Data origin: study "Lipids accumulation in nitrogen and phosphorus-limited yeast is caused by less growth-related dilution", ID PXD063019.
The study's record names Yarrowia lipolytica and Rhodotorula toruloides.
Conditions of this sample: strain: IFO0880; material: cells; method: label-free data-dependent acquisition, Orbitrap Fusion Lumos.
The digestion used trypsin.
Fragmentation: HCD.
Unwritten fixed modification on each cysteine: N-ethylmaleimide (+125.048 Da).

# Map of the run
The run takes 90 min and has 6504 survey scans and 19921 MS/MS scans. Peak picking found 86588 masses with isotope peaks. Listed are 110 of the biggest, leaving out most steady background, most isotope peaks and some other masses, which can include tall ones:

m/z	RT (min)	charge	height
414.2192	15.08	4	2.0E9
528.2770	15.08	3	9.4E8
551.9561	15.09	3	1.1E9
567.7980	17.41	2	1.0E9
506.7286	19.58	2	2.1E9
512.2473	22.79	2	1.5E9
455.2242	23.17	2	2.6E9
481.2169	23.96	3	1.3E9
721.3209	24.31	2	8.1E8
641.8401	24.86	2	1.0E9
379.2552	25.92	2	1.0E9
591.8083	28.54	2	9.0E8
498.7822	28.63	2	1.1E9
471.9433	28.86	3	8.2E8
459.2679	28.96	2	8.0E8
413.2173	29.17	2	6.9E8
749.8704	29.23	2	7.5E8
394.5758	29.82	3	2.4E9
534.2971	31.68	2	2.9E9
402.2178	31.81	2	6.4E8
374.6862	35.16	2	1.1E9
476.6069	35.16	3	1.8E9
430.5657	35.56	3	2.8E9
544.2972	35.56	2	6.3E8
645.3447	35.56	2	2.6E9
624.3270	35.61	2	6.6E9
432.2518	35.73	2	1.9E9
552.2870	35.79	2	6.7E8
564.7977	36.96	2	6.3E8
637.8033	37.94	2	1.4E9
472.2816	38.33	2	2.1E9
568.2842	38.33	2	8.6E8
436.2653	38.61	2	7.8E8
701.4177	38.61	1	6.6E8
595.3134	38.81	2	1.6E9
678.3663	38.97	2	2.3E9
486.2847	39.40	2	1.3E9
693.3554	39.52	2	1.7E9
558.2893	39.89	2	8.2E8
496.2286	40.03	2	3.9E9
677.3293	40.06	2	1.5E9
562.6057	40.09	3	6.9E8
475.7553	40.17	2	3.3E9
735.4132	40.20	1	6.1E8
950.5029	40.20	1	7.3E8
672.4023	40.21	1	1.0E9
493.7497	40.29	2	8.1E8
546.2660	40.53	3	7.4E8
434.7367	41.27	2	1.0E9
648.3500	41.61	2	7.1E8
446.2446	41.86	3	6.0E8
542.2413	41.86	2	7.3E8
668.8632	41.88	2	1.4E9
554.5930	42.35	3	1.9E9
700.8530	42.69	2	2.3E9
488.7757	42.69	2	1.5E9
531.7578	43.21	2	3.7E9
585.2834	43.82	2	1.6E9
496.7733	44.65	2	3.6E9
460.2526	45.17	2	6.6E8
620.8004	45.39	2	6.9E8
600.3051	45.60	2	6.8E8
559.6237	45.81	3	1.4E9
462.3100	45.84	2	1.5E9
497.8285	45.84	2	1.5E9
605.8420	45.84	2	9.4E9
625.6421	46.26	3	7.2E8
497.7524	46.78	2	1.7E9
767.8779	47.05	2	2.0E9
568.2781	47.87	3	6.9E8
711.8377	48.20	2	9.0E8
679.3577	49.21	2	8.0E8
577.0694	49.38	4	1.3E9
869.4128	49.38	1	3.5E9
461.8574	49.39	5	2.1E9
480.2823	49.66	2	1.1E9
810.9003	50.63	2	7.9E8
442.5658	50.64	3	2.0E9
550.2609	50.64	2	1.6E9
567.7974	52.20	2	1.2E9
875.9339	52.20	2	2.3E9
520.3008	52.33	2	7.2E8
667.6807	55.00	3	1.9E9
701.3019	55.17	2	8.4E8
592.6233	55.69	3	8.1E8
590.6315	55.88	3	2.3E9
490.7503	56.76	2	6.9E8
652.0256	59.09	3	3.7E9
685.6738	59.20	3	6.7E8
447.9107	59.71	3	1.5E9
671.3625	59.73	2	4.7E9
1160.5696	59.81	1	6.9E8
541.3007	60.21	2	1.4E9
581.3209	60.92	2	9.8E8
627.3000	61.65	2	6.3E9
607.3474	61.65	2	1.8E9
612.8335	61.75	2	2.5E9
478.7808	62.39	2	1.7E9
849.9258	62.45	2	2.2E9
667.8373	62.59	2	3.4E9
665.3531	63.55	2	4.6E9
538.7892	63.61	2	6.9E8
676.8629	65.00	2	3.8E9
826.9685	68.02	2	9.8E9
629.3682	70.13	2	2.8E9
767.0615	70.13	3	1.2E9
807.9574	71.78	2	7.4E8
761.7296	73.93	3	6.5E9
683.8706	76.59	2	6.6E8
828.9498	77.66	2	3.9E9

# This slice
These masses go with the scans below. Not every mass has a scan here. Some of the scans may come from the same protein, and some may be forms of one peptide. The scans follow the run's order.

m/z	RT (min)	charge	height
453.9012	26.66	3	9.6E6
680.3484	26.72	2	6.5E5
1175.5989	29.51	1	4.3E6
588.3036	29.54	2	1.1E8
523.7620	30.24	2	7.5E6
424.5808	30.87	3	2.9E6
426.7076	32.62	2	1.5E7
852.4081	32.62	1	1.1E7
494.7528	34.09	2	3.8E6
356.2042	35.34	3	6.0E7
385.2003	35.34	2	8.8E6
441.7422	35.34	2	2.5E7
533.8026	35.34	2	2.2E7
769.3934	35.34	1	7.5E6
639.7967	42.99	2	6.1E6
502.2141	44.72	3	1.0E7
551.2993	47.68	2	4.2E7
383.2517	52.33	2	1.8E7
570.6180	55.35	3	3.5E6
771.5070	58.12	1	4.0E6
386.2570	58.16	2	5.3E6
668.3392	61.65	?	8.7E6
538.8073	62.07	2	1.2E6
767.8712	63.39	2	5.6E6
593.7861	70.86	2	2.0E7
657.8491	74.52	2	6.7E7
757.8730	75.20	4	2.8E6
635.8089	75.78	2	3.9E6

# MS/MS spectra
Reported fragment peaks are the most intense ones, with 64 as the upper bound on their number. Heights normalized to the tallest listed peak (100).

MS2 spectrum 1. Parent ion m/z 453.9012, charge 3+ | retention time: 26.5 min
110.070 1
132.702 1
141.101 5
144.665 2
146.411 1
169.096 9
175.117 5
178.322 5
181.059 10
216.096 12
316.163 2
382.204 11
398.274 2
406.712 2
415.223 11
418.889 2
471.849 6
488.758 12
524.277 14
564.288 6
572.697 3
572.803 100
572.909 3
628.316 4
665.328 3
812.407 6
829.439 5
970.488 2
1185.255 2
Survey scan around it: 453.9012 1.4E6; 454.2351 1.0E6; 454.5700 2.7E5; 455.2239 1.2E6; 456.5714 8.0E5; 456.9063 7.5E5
Annotated peaks: y1 (175.12); y6 (829.44); y6²⁺ (415.22); y7²⁺ (488.76); y8²⁺ (524.28); y9²⁺ (572.80); y9³⁺ (382.20); b2 (216.10); y6-NH3 (812.41); y6-NH3²⁺ (406.71); y9-NH3²⁺ (564.29); int PA-CO (141.10); int PA (169.10); int PAF (316.16); imm H (110.07)
Likeliest peptide: SQPAFPTYHRR [firm]

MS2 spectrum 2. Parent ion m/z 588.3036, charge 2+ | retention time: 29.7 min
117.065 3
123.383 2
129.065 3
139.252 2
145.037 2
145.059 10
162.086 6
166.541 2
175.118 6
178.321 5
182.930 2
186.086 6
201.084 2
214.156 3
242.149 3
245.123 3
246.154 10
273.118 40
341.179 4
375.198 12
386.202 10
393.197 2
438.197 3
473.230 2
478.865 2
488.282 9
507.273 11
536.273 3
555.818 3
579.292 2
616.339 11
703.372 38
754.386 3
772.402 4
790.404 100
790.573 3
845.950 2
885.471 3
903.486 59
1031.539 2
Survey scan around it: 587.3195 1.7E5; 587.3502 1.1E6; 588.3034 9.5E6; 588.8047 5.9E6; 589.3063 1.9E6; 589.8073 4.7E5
Annotated peaks: y1 (175.12); y2 (246.15); y3 (375.20); y4 (488.28); y5 (616.34); y6 (703.37); y7 (790.40); y8 (903.49); y9 (1031.54); b2 (145.06); b3 (273.12); b4 (386.20); b5 (473.23); y7-H2O (772.40); y8-H2O (885.47); y9-H2O²⁺ (507.27); y10-NH3²⁺ (536.27); a2 (117.07); a3 (245.12); p-H2O²⁺ (579.29); int GQ (186.09); int EA (201.08); int QL-CO (214.16); int QL (242.15)
Likeliest peptide: SGQLSSQIEAR [firm]

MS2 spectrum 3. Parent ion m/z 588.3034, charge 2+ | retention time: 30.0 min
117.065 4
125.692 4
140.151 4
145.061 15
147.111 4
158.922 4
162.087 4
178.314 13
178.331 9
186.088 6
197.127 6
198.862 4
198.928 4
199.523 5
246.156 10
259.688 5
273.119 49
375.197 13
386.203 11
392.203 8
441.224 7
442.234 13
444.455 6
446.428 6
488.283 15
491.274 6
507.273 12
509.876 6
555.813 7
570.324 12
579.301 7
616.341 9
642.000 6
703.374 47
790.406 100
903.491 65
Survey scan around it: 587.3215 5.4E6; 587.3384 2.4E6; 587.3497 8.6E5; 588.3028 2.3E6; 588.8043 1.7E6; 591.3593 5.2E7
Same precursor as scan 2 and at about the same time. Shared peaks include that scan's b4, y2, y3, y4, y5, y6, y7 and y8.
Annotated peaks: y2 (246.16); y3 (375.20); y4 (488.28); y5 (616.34); y6 (703.37); y7 (790.41); y8 (903.49); b2 (145.06); b3 (273.12); b4 (386.20); y9-H2O²⁺ (507.27); a2 (117.07); p-H2O²⁺ (579.30); int GQ (186.09)
Likeliest peptide: SGQLSSQIEAR [firm]

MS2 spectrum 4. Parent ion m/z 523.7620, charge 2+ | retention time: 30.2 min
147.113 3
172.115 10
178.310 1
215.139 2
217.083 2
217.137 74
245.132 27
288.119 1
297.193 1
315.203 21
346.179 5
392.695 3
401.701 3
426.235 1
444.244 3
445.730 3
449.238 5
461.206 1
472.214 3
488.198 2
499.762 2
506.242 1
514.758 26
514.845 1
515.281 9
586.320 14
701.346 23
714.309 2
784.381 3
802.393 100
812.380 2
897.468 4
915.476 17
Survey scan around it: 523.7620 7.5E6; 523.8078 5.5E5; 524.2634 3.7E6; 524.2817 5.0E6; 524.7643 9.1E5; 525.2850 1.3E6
Annotated peaks: y1 (147.11); y3 (315.20); y4 (444.24); y5 (515.28); y6 (586.32); y7 (701.35); y8 (802.39); y8²⁺ (401.70); y9 (915.48); b2 (245.13); b3 (346.18); b4 (461.21); y3-H2O (297.19); y4-H2O (426.24); y8-H2O (784.38); y8-H2O²⁺ (392.70); y9-H2O (897.47); y9-H2O²⁺ (449.24); b7-H2O (714.31); a2 (217.14); p-H2O²⁺ (514.76); int LT (215.14); int TD (217.08); int TDA (288.12)
Likeliest peptide: MLTDAAEPAK [firm]

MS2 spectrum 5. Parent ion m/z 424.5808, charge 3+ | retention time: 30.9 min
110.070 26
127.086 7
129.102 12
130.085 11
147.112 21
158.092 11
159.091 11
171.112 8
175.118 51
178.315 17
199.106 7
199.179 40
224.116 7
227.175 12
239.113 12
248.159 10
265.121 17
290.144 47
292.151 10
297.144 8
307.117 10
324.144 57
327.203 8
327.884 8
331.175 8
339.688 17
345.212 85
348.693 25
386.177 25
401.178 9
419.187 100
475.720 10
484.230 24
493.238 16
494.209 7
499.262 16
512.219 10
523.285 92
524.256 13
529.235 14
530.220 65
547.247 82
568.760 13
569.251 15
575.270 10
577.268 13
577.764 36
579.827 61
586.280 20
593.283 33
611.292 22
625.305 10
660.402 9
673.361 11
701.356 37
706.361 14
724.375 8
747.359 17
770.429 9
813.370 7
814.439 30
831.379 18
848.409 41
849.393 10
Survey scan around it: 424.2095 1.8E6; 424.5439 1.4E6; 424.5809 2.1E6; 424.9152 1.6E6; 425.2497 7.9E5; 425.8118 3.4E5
Annotated peaks: none made
Likeliest peptide: no peptide assigned
Some peaks fit a peptide that may have been co-isolated: VWHTSLQEDR, charge 3, m/z 424.21; its peaks: y1 (175.12); y2 (290.14); y3 (419.19); y4 (547.25); b5 (611.29); b6 (724.38); y6 (747.36); y7 (848.41)

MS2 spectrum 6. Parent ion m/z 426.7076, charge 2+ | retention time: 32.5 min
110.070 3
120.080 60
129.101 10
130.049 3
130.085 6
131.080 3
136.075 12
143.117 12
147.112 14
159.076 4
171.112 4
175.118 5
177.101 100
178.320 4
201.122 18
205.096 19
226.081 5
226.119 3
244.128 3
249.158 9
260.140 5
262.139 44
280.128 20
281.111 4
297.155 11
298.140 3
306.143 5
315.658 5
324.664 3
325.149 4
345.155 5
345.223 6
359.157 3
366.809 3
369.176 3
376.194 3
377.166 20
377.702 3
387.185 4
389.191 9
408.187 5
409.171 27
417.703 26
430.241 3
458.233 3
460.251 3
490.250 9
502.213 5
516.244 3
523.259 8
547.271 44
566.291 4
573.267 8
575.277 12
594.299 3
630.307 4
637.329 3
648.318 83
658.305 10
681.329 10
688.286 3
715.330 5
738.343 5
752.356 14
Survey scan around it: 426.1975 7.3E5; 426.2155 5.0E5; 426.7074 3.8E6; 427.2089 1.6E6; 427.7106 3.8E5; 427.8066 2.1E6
Annotated peaks: y1 (147.11); y2 (262.14); y3 (377.17); y4 (490.25); y5 (547.27); y6 (648.32); y6²⁺ (324.66); b2 (205.10); b3 (306.14); y1-H2O (129.10); y1-NH3 (130.09); y2-H2O (244.13); y3-H2O (359.16); y6-H2O (630.31); y6-H2O²⁺ (315.66); y7-H2O²⁺ (389.19); b4-H2O (345.16); b5-H2O (458.23); b6-H2O (573.27); b7-H2O (688.29); a2 (177.10); p-H2O²⁺ (417.70); int TG-CO (131.08); int GI-CO (143.12); int TG (159.08); int GI (171.11); int TGID (387.19); imm F (120.08)
Likeliest peptide: GFTGIDDK [firm]

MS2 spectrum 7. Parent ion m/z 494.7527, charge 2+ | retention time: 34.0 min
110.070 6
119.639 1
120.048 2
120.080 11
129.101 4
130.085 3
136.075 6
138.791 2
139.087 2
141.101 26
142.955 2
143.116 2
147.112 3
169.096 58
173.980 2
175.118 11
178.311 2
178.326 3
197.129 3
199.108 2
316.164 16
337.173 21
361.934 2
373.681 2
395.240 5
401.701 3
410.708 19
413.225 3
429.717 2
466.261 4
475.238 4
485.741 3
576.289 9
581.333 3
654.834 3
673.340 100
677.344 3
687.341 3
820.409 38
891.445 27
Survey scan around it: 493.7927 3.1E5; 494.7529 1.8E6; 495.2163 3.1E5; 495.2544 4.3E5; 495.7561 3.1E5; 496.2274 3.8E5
Annotated peaks: y1 (175.12); y3 (475.24); y4 (576.29); y5 (673.34); y5²⁺ (337.17); y6 (820.41); y6²⁺ (410.71); y7 (891.45); b2 (169.10); b3 (316.16); y6-H2O²⁺ (401.70); a2 (141.10); p-H2O²⁺ (485.74); int PT (199.11); imm H (110.07); imm F (120.08); imm Y (136.08)
Likeliest peptide: PAFPTYHR [firm]

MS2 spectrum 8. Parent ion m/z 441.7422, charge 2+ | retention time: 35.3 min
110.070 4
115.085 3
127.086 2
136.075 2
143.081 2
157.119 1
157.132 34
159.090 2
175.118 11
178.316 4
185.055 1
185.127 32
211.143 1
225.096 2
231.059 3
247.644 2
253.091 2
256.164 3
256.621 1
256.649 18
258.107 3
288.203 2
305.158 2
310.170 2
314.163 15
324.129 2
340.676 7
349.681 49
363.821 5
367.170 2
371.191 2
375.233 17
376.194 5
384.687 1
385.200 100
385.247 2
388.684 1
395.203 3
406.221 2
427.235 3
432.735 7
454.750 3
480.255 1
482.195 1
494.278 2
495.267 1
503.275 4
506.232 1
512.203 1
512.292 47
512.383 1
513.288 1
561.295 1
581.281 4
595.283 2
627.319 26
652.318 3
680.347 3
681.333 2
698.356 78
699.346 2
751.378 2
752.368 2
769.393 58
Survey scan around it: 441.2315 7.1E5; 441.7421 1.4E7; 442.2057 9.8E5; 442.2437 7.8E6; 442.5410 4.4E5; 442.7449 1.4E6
Annotated peaks: y1 (175.12); y2 (288.20); y3 (375.23); y4 (512.29); y4²⁺ (256.65); y5 (627.32); y5²⁺ (314.16); y6 (698.36); y6²⁺ (349.68); y7 (769.39); y7²⁺ (385.20); b2 (185.13); b3 (256.16); b4 (371.19); b6 (595.28); y4-H2O (494.28); y4-NH3 (495.27); y4-H2O²⁺ (247.64); y5-H2O²⁺ (305.16); y6-H2O (680.35); y6-NH3 (681.33); y6-H2O²⁺ (340.68); y7-H2O (751.38); y7-NH3 (752.37); y7-H2O²⁺ (376.19); a2 (157.13); p-H2O²⁺ (432.74); int AA-CO (115.09); int AA (143.08); int HS (225.10); int DH (253.09); int AAD (258.11); int ADH (324.13); imm H (110.07)
Likeliest peptide: IAADHSLR [firm]

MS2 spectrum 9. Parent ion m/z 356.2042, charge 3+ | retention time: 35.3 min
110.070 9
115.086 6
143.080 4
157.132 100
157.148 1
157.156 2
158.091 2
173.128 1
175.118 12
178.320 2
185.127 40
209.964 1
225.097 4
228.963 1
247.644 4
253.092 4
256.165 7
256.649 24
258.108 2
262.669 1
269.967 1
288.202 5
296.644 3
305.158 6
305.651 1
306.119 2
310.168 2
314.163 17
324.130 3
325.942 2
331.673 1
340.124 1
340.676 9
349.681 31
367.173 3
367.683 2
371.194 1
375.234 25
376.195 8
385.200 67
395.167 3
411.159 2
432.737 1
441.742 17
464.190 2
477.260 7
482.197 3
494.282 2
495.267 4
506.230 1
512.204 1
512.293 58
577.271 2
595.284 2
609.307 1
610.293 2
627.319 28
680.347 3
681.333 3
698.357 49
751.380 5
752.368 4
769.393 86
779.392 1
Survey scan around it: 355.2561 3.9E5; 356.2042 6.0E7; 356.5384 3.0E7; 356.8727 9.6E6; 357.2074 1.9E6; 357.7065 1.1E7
Against scan 8, this peptide measures about 184.12 Da heavier. The two peak together, so the shorter may have broken off the longer in the ion source. Shared peaks include that scan's y4, y4²⁺, y5, y5²⁺, y6, y6²⁺, y7 and y7²⁺.
Annotated peaks: y1 (175.12); y2 (288.20); y3 (375.23); y4 (512.29); y4²⁺ (256.65); y5 (627.32); y5²⁺ (314.16); y6 (698.36); y6²⁺ (349.68); y7 (769.39); y7²⁺ (385.20); y8²⁺ (441.74); y9²⁺ (477.26); b2 (185.13); y1-NH3 (158.09); y4-H2O (494.28); y4-NH3 (495.27); y4-H2O²⁺ (247.64); y5-H2O (609.31); y5-NH3 (610.29); y5-H2O²⁺ (305.16); y5-NH3²⁺ (305.65); y6-H2O (680.35); y6-NH3 (681.33); y6-H2O²⁺ (340.68); y7-H2O (751.38); y7-NH3 (752.37); y7-H2O²⁺ (376.20); y8-H2O²⁺ (432.74); a2 (157.13); int AA-CO (115.09); int AA (143.08); int HS (225.10); int DH (253.09); int AIA (256.17); int AAD (258.11); int ADH (324.13); int DHS (340.12); int IAAD (371.19); int AADH (395.17); int ADHS (411.16); imm H (110.07)
Likeliest peptide: LAIAADHSLR [firm]

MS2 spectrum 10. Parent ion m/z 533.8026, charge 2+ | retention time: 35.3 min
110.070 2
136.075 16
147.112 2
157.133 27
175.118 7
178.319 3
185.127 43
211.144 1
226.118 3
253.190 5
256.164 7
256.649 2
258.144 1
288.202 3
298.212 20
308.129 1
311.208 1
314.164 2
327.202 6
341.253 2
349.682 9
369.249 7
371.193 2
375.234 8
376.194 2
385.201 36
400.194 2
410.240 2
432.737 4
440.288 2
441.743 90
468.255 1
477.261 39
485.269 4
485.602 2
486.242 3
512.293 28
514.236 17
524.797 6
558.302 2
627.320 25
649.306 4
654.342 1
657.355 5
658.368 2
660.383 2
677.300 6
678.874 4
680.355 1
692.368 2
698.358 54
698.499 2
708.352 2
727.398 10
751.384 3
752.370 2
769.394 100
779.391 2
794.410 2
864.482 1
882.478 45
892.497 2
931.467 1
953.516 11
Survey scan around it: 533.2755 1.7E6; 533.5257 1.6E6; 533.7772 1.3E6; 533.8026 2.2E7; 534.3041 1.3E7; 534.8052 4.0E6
The same neutral mass as scan 9, in a different charge state and at about the same time. Recurring here: that scan's y5, y5²⁺, y6, y6²⁺, y7, y7²⁺, y8²⁺ and y9²⁺.
Annotated peaks: y1 (175.12); y2 (288.20); y3 (375.23); y4 (512.29); y5 (627.32); y5²⁺ (314.16); y6 (698.36); y6²⁺ (349.68); y7 (769.39); y7²⁺ (385.20); y8 (882.48); y8²⁺ (441.74); y9 (953.52); y9²⁺ (477.26); b2 (185.13); b3 (298.21); b4 (369.25); b5 (440.29); b7 (692.37); y7-H2O (751.38); y7-NH3 (752.37); y7-H2O²⁺ (376.19); y8-H2O²⁺ (432.74); y9-H2O²⁺ (468.26); a2 (157.13); a4 (341.25); p-H2O²⁺ (524.80); int AIA (256.16); int AIAA (327.20); int IAAD (371.19); imm H (110.07)
Likeliest peptide: LAIAADHSLR [firm]

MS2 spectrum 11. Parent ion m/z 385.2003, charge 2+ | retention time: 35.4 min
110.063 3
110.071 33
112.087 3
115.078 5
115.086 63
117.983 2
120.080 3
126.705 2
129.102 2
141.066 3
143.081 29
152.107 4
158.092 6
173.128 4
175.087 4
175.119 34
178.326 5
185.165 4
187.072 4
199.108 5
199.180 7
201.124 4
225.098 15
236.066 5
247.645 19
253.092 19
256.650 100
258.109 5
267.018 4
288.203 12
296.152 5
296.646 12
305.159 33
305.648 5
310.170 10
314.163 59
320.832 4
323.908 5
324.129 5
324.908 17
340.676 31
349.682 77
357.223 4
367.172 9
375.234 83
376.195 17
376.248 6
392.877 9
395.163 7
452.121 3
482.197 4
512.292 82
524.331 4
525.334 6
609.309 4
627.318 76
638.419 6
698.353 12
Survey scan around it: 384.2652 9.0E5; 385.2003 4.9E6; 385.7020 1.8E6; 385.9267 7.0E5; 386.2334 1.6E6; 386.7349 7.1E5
Against scan 8, this peptide measures about 113.08 Da lighter. The two peak together, so the shorter may have broken off the longer in the ion source. The peaks in common include that scan's y2, y3, y4, y4²⁺, y5, y5²⁺, y6 and y6²⁺. Moved by the same mass: that scan's b3 to 143.08 (b2 here), b4 to 258.11 (b3 here), b6 to 482.20 (b5 here).
Annotated peaks: y1 (175.12); y2 (288.20); y3 (375.23); y4 (512.29); y4²⁺ (256.65); y5 (627.32); y5²⁺ (314.16); y6 (698.35); y6²⁺ (349.68); b2 (143.08); b3 (258.11); b4 (395.16); b5 (482.20); y1-NH3 (158.09); y3-H2O (357.22); y4-H2O²⁺ (247.65); y5-H2O (609.31); y5-H2O²⁺ (305.16); y5-NH3²⁺ (305.65); y6-H2O²⁺ (340.68); a2 (115.09); a4 (367.17); p-H2O²⁺ (376.20); int SL-CO (173.13); int AD (187.07); int SL (201.12); int HS (225.10); int DH (253.09); int ADH (324.13); imm H (110.07); imm R-NH3 (112.09)
Likeliest peptide: AADHSLR [firm]

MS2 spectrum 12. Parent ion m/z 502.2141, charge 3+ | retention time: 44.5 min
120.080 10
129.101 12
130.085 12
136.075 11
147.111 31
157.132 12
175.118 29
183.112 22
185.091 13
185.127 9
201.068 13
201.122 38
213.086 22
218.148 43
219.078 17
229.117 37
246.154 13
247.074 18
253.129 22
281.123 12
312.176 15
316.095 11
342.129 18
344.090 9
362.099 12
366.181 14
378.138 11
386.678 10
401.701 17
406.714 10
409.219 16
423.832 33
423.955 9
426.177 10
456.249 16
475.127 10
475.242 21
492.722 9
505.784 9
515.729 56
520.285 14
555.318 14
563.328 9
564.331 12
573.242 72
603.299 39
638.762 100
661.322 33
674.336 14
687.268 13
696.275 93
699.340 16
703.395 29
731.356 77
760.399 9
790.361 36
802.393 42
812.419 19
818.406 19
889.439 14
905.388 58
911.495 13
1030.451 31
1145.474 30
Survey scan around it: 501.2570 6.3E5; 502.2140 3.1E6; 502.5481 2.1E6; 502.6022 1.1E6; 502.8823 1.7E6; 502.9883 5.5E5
Annotated peaks: y1 (175.12); y2 (246.15); y3 (409.22); y5 (603.30); y6 (674.34); y7 (731.36); y7²⁺ (366.18); y8 (802.39); y8²⁺ (401.70); y9 (1030.45); y9²⁺ (515.73); y10 (1145.47); y10²⁺ (573.24); y11²⁺ (638.76); y11³⁺ (426.18); y12²⁺ (696.28); b2 (229.12); y12-H2O²⁺ (687.27); a2 (201.12); int DM-CO (219.08); int DM (247.07); int DC-CO (316.10); int DC (344.09); int DMD (362.10); int MDC (475.13); imm Y (136.08)
Likeliest peptide: LDMDCAGAGHYAR [firm]

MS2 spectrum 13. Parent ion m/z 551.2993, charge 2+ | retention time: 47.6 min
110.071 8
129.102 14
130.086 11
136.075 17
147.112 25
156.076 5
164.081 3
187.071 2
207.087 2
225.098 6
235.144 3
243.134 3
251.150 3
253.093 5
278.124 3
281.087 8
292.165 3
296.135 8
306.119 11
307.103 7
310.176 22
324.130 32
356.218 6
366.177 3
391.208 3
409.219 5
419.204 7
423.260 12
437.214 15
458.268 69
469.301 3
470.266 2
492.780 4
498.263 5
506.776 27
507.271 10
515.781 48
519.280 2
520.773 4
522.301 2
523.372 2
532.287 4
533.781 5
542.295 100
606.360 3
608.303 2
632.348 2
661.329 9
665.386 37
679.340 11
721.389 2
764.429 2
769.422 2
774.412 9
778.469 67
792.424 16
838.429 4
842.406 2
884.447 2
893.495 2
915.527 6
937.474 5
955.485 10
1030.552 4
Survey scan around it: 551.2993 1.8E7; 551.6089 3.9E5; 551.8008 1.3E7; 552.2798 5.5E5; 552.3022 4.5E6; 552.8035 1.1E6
Annotated peaks: none made
Likeliest peptide: unknown

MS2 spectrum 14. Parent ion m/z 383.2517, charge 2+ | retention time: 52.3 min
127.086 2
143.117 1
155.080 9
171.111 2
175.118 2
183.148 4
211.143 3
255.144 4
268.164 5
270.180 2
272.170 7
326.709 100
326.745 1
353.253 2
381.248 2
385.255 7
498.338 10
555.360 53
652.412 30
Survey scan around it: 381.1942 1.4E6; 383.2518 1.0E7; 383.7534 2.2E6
Annotated peaks: y1 (175.12); y2 (272.17); y3 (385.26); y4 (498.34); y5 (555.36); y6 (652.41); y6²⁺ (326.71); b2 (211.14); b3 (268.16); b4 (381.25); y2-NH3 (255.14); a2 (183.15); a4 (353.25); int PG-CO (127.09); int GL-CO (143.12); int PG (155.08); int GL (171.11)
Likeliest peptide: IPGLLPR [good]

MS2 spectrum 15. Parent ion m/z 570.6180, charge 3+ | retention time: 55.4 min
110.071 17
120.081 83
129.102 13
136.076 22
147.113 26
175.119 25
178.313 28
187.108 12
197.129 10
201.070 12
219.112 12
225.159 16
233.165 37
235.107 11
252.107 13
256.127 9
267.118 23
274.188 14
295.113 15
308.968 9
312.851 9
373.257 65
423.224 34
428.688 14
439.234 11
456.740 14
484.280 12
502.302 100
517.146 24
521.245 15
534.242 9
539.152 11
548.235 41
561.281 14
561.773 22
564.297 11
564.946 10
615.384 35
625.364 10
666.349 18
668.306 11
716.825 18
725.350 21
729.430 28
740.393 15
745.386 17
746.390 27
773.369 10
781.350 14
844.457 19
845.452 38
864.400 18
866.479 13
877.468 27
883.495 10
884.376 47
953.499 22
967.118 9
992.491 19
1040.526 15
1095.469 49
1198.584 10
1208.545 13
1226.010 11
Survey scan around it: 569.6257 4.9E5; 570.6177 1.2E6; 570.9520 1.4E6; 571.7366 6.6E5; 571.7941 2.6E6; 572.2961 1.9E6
Annotated peaks: y1 (175.12); y2 (274.19); y3 (373.26); y4 (502.30); y5 (615.38); y6 (729.43); y8 (883.50); y10 (1198.58); y12²⁺ (725.35); b7 (884.38); b9 (1095.47); b9²⁺ (548.24); b10 (1208.55); y4-H2O (484.28); y8-NH3 (866.48); y12-NH3²⁺ (716.83); y13-NH3²⁺ (773.37); a2 (233.17); p-NH3³⁺ (564.95); imm H (110.07); imm F (120.08)
Likeliest peptide: FINHSCGPNLEVVR [firm]

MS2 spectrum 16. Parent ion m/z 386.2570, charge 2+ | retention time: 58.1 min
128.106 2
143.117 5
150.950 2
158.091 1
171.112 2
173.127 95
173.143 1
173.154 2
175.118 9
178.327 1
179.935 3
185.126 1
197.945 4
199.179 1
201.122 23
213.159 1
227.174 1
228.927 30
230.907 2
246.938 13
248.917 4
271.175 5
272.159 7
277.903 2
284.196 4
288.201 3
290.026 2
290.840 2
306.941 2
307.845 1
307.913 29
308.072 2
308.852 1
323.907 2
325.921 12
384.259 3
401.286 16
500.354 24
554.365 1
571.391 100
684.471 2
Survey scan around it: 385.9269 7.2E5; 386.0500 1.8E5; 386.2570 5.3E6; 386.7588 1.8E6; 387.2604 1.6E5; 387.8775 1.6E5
Annotated peaks: y1 (175.12); y2 (288.20); y3 (401.29); y4 (500.35); y5 (571.39); y6 (684.47); b2 (201.12); b3 (272.16); y1-NH3 (158.09); y2-NH3 (271.18); y3-NH3 (384.26); y5-NH3 (554.37); a2 (173.13); int AV-CO (143.12); int AV (171.11); int LA (185.13); int LL-CO (199.18); int VL (213.16); int LL (227.17); int LAV (284.20)
Likeliest peptide: SLAVLLR [firm]

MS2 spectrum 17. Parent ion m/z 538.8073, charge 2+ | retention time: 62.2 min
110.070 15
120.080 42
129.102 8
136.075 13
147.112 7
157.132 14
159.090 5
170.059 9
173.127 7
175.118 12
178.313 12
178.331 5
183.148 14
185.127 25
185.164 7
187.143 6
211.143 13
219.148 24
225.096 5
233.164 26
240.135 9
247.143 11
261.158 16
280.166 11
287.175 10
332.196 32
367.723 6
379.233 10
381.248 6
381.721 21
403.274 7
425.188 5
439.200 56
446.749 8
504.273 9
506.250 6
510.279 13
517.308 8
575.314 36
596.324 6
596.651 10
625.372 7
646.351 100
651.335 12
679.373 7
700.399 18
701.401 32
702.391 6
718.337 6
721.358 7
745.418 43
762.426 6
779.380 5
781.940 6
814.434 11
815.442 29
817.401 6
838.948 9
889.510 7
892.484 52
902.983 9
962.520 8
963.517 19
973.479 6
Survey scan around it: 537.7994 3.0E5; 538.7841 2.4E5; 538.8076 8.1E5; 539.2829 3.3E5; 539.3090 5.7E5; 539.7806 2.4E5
Annotated peaks: y1 (175.12); y4 (504.27); y5 (575.31); y6 (646.35); y7 (745.42); y8 (892.48); y8²⁺ (446.75); y9 (963.52); b2 (185.13); b3 (332.20); b7 (702.39); a2 (157.13); int FV-CO (219.15); int FV (247.14); imm F (120.08)
Likeliest peptide: LAFVAAELSR [firm]

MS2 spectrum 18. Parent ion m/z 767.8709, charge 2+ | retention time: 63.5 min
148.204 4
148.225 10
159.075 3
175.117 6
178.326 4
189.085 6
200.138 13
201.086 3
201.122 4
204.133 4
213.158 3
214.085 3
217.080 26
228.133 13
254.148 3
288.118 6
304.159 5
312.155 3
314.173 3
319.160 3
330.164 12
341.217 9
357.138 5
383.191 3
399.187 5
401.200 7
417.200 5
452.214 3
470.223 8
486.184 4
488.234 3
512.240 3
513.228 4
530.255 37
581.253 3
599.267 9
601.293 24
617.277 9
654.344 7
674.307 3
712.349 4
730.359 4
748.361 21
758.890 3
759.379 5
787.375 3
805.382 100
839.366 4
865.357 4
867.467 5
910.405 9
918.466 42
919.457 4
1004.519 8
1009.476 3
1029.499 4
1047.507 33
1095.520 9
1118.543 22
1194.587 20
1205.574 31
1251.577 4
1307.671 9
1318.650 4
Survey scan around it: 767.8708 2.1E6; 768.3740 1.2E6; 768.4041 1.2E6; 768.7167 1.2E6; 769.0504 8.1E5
Annotated peaks: y1 (175.12); y2 (304.16); y4 (530.26); y5 (601.29); y6 (748.36); y7 (805.38); y8 (918.47); y9 (1047.51); y10 (1118.54); y11 (1205.57); y12 (1318.65); b2 (217.08); b3 (330.16); b4 (417.20); b5 (488.23); b6 (617.28); b7 (730.36); b8 (787.38); y4-H2O (512.24); y4-NH3 (513.23); y9-H2O (1029.50); b3-H2O (312.16); b4-H2O (399.19); b5-H2O (470.22); b6-H2O (599.27); b7-H2O (712.35); a2 (189.09); int SA (159.08); int AE (201.09); int LS (201.12); int SAE (288.12); int AEL (314.17); int ELSA (401.20)
Likeliest peptide: SELSAELGFAPEER [firm]
Probable co-eluting peptide: NLIVCGHVLAADGK, charge 2, m/z 767.90; its peaks: y2 (204.13); b2 (228.13); y3 (319.16); b3 (341.22); y9 (867.47); y10 (1095.52); y11 (1194.59); y12 (1307.67)

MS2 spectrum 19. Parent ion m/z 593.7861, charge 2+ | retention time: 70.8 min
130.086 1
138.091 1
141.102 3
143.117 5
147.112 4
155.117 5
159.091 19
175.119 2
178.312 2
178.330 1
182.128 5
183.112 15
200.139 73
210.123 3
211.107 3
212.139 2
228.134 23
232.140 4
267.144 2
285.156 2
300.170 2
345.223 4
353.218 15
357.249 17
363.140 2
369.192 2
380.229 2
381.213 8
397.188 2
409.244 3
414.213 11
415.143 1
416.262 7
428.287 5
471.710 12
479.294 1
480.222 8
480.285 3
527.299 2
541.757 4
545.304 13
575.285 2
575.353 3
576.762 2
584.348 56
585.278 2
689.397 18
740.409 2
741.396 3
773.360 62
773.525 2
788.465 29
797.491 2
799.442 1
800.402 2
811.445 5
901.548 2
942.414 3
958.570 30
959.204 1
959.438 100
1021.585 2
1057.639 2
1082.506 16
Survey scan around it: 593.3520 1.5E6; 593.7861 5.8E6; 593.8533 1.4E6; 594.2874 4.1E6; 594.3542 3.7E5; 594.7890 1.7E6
Annotated peaks: y1 (175.12); y2 (232.14); y3 (345.22); y4 (416.26); y5 (545.30); y6 (773.36); y7 (959.44); y7²⁺ (480.22); b2 (228.13); b3 (414.21); y7-NH3 (942.41); y7-NH3²⁺ (471.71); b2-H2O (210.12); b2-NH3 (211.11); b3-NH3 (397.19); a2 (200.14); p-NH3²⁺ (585.28); int LW (300.17); int WC (415.14); imm W (159.09)
Likeliest peptide: NLWCEALGR [firm]

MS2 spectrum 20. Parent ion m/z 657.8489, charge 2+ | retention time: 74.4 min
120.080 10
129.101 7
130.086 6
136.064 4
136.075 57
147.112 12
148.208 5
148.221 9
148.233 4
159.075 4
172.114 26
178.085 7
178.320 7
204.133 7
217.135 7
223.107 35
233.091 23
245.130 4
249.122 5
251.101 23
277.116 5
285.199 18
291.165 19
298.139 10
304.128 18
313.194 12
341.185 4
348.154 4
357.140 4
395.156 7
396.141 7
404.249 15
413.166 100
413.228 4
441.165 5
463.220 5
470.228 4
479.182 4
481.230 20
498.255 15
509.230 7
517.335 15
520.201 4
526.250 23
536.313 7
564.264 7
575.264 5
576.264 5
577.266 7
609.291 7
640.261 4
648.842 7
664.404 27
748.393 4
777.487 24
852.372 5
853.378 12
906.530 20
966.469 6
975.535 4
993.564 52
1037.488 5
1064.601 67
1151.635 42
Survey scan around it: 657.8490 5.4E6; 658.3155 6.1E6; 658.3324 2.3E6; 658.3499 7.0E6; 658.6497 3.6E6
Annotated peaks: y1 (147.11); y2 (204.13); y3 (291.17); y4 (404.25); y5 (517.34); y6 (664.40); y7 (777.49); y8 (906.53); y9 (993.56); y10 (1064.60); y11 (1151.64); b2 (251.10); y1-H2O (129.10); y1-NH3 (130.09); y9-H2O (975.54); b2-H2O (233.09); b3-H2O (304.13); b5-H2O (520.20); a2 (223.11); p-H2O²⁺ (648.84); int SA (159.08); imm F (120.08); imm Y (136.08)
Likeliest peptide: YSASELFLLSGK [firm]

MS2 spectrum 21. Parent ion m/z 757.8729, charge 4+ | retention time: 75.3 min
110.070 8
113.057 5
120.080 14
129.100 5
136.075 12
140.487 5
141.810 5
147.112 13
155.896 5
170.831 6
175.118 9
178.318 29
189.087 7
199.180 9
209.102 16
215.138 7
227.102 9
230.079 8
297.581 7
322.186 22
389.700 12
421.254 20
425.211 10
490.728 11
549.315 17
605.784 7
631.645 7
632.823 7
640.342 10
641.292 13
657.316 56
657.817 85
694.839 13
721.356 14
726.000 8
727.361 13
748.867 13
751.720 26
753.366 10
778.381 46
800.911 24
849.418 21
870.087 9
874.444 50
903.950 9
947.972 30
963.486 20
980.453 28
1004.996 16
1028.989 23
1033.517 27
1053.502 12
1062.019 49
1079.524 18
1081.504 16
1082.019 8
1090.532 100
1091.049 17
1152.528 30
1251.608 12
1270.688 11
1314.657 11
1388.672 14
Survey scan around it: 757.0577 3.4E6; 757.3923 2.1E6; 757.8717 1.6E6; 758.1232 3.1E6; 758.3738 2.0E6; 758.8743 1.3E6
Annotated peaks: y1 (147.11); y7 (980.45); y7²⁺ (490.73); y8 (1081.50); y9 (1152.53); y10 (1251.61); y11 (1388.67); y11²⁺ (694.84); y13²⁺ (800.91); y14²⁺ (874.44); y15²⁺ (947.97); y16²⁺ (1005.00); y17²⁺ (1033.52); y18²⁺ (1062.02); y19²⁺ (1090.53); y19³⁺ (727.36); y24³⁺ (870.09); b2 (209.10); b3 (322.19); b4 (421.25); b5 (549.32); b7 (721.36); b8 (778.38); b8²⁺ (389.70); b9 (849.42); b9²⁺ (425.21); b14²⁺ (641.29); y1-H2O (129.10); y18-NH3²⁺ (1053.50); y19-NH3²⁺ (1082.02); p-H2O⁴⁺ (753.37); imm H (110.07); imm F (120.08)
Likeliest peptide: AHIVQN(+0.98)GGAGGGNFFLVHVATPLEHCEK [good]

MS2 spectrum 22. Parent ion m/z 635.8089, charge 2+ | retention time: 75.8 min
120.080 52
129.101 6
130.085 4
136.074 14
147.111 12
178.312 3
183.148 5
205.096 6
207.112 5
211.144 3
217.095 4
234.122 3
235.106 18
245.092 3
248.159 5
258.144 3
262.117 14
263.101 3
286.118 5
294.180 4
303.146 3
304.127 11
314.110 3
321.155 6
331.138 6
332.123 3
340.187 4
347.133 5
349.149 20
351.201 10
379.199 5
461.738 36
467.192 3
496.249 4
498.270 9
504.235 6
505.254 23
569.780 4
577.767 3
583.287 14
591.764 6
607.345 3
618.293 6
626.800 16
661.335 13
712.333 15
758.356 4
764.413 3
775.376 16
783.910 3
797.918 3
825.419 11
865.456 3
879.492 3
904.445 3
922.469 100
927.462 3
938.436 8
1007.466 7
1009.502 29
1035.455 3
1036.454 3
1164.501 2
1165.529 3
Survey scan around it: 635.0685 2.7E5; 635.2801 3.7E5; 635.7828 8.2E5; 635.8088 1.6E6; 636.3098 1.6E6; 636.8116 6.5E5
Annotated peaks: y1 (147.11); y2 (248.16); y3 (379.20); y5 (583.29); y6 (712.33); y7 (825.42); y8 (922.47); y8²⁺ (461.74); y9 (1009.50); y9²⁺ (505.25); b3 (262.12); b4 (349.15); y1-H2O (129.10); y1-NH3 (130.09); y8-H2O (904.45); y9-H2O²⁺ (496.25); y10-H2O²⁺ (569.78); b4-H2O (331.14); a3 (234.12); a4 (321.16); p-H2O²⁺ (626.80); int PL-CO (183.15); int GF (205.10); int FS-CO (207.11); int PL (211.14); int FS-H2O (217.10); int FS (235.11); int PLE (340.19); imm F (120.08)
Likeliest peptide: GGFSPLEGFMTK [firm]

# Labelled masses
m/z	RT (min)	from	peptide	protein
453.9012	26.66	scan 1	SQPAFPTYHRR	GPR1/FUN34/yaaH family-domain containing protein (A0A2T0A9X5)
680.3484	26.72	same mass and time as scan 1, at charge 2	SQPAFPTYHRR	GPR1/FUN34/yaaH family-domain containing protein (A0A2T0A9X5)
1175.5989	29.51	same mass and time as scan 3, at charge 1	SGQLSSQIEAR	Noc2p family-domain containing protein (A0A2T0A224)
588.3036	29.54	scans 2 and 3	SGQLSSQIEAR	Noc2p family-domain containing protein (A0A2T0A224)
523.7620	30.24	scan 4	MLTDAAEPAK	CUE domain-containing protein (A0A0K3CHN6)
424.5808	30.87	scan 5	not assigned	-
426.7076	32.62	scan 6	GFTGIDDK	MET3
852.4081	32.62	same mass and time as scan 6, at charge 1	GFTGIDDK	MET3
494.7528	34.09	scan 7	PAFPTYHR	GPR1/FUN34/yaaH family-domain containing protein (A0A2T0A9X5)
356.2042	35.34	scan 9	LAIAADHSLR	Noc2p family-domain containing protein (A0A2T0A224)
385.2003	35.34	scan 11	AADHSLR	Noc2p family-domain containing protein (A0A2T0A224)
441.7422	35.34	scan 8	IAADHSLR	Noc2p family-domain containing protein (A0A2T0A224)
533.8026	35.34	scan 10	LAIAADHSLR	Noc2p family-domain containing protein (A0A2T0A224)
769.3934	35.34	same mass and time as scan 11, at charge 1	AADHSLR	Noc2p family-domain containing protein (A0A2T0A224)
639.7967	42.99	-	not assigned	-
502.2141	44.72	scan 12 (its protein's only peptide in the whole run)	LDMDCAGAGHYAR	Nitrilase/cyanide hydratase and apolipoprotein N-acyltransferase (A0A511K8F3) (rests on one peptide)
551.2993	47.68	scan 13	not assigned	-
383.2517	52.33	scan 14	IPGLLPR	CUE domain-containing protein (A0A0K3CHN6)
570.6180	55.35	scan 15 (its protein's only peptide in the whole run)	FINHSCGPNLEVVR	BY PROTMAP: gi|647397902|emb|CDR41309.1| RHTO0S06e00562g1_1 [Rhodosporidium toruloides] (A0A0K3C926) (rests on one peptide)
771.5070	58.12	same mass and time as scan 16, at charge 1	SLAVLLR	Noc2p family-domain containing protein (A0A2T0A224)
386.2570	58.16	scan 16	SLAVLLR	Noc2p family-domain containing protein (A0A2T0A224)
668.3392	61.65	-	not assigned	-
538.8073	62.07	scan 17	LAFVAAELSR	MET3
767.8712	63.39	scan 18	SELSAELGFAPEER	MET3
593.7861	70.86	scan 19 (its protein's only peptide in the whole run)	NLWCEALGR	Large ribosomal subunit protein bL28m (A0A0K3C661) (rests on one peptide)
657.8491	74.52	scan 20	YSASELFLLSGK	Noc2p family-domain containing protein (A0A2T0A224)
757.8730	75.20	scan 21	AHIVQN(+0.98)GGAGGGNFFLVHVATPLEHCEK	MET3
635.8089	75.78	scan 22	GGFSPLEGFMTK	MET3

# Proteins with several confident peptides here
- Scans 1 and 7: 2 peptides of GPR1/FUN34/yaaH family-domain containing protein (AAT19DRAFT_13824, A0A2T0A9X5). These scans cover residues 68-78 of its 318 residues.
- Scans 2, 3, 8, 9, 10, 11, 16 and 20: 6 peptides of Noc2p family-domain containing protein (AAT19DRAFT_9384, A0A2T0A224). These scans cover residues 15-25, 379-388, 419-430 and 446-452 of its 717 residues.
- Scans 4 and 14: 2 peptides of CUE domain-containing protein (FGENESH: predicted gene_7.246, A0A0K3CHN6). These scans cover residues 1-10 and 345-351 of its 412 residues.
- Scans 6, 17, 18, 21 and 22: 5 peptides of Sulfate adenylyltransferase (MET3, A0A061AY81). These scans cover residues 50-61, 439-452, 459-468, 490-517 and 534-541 of its 579 residues.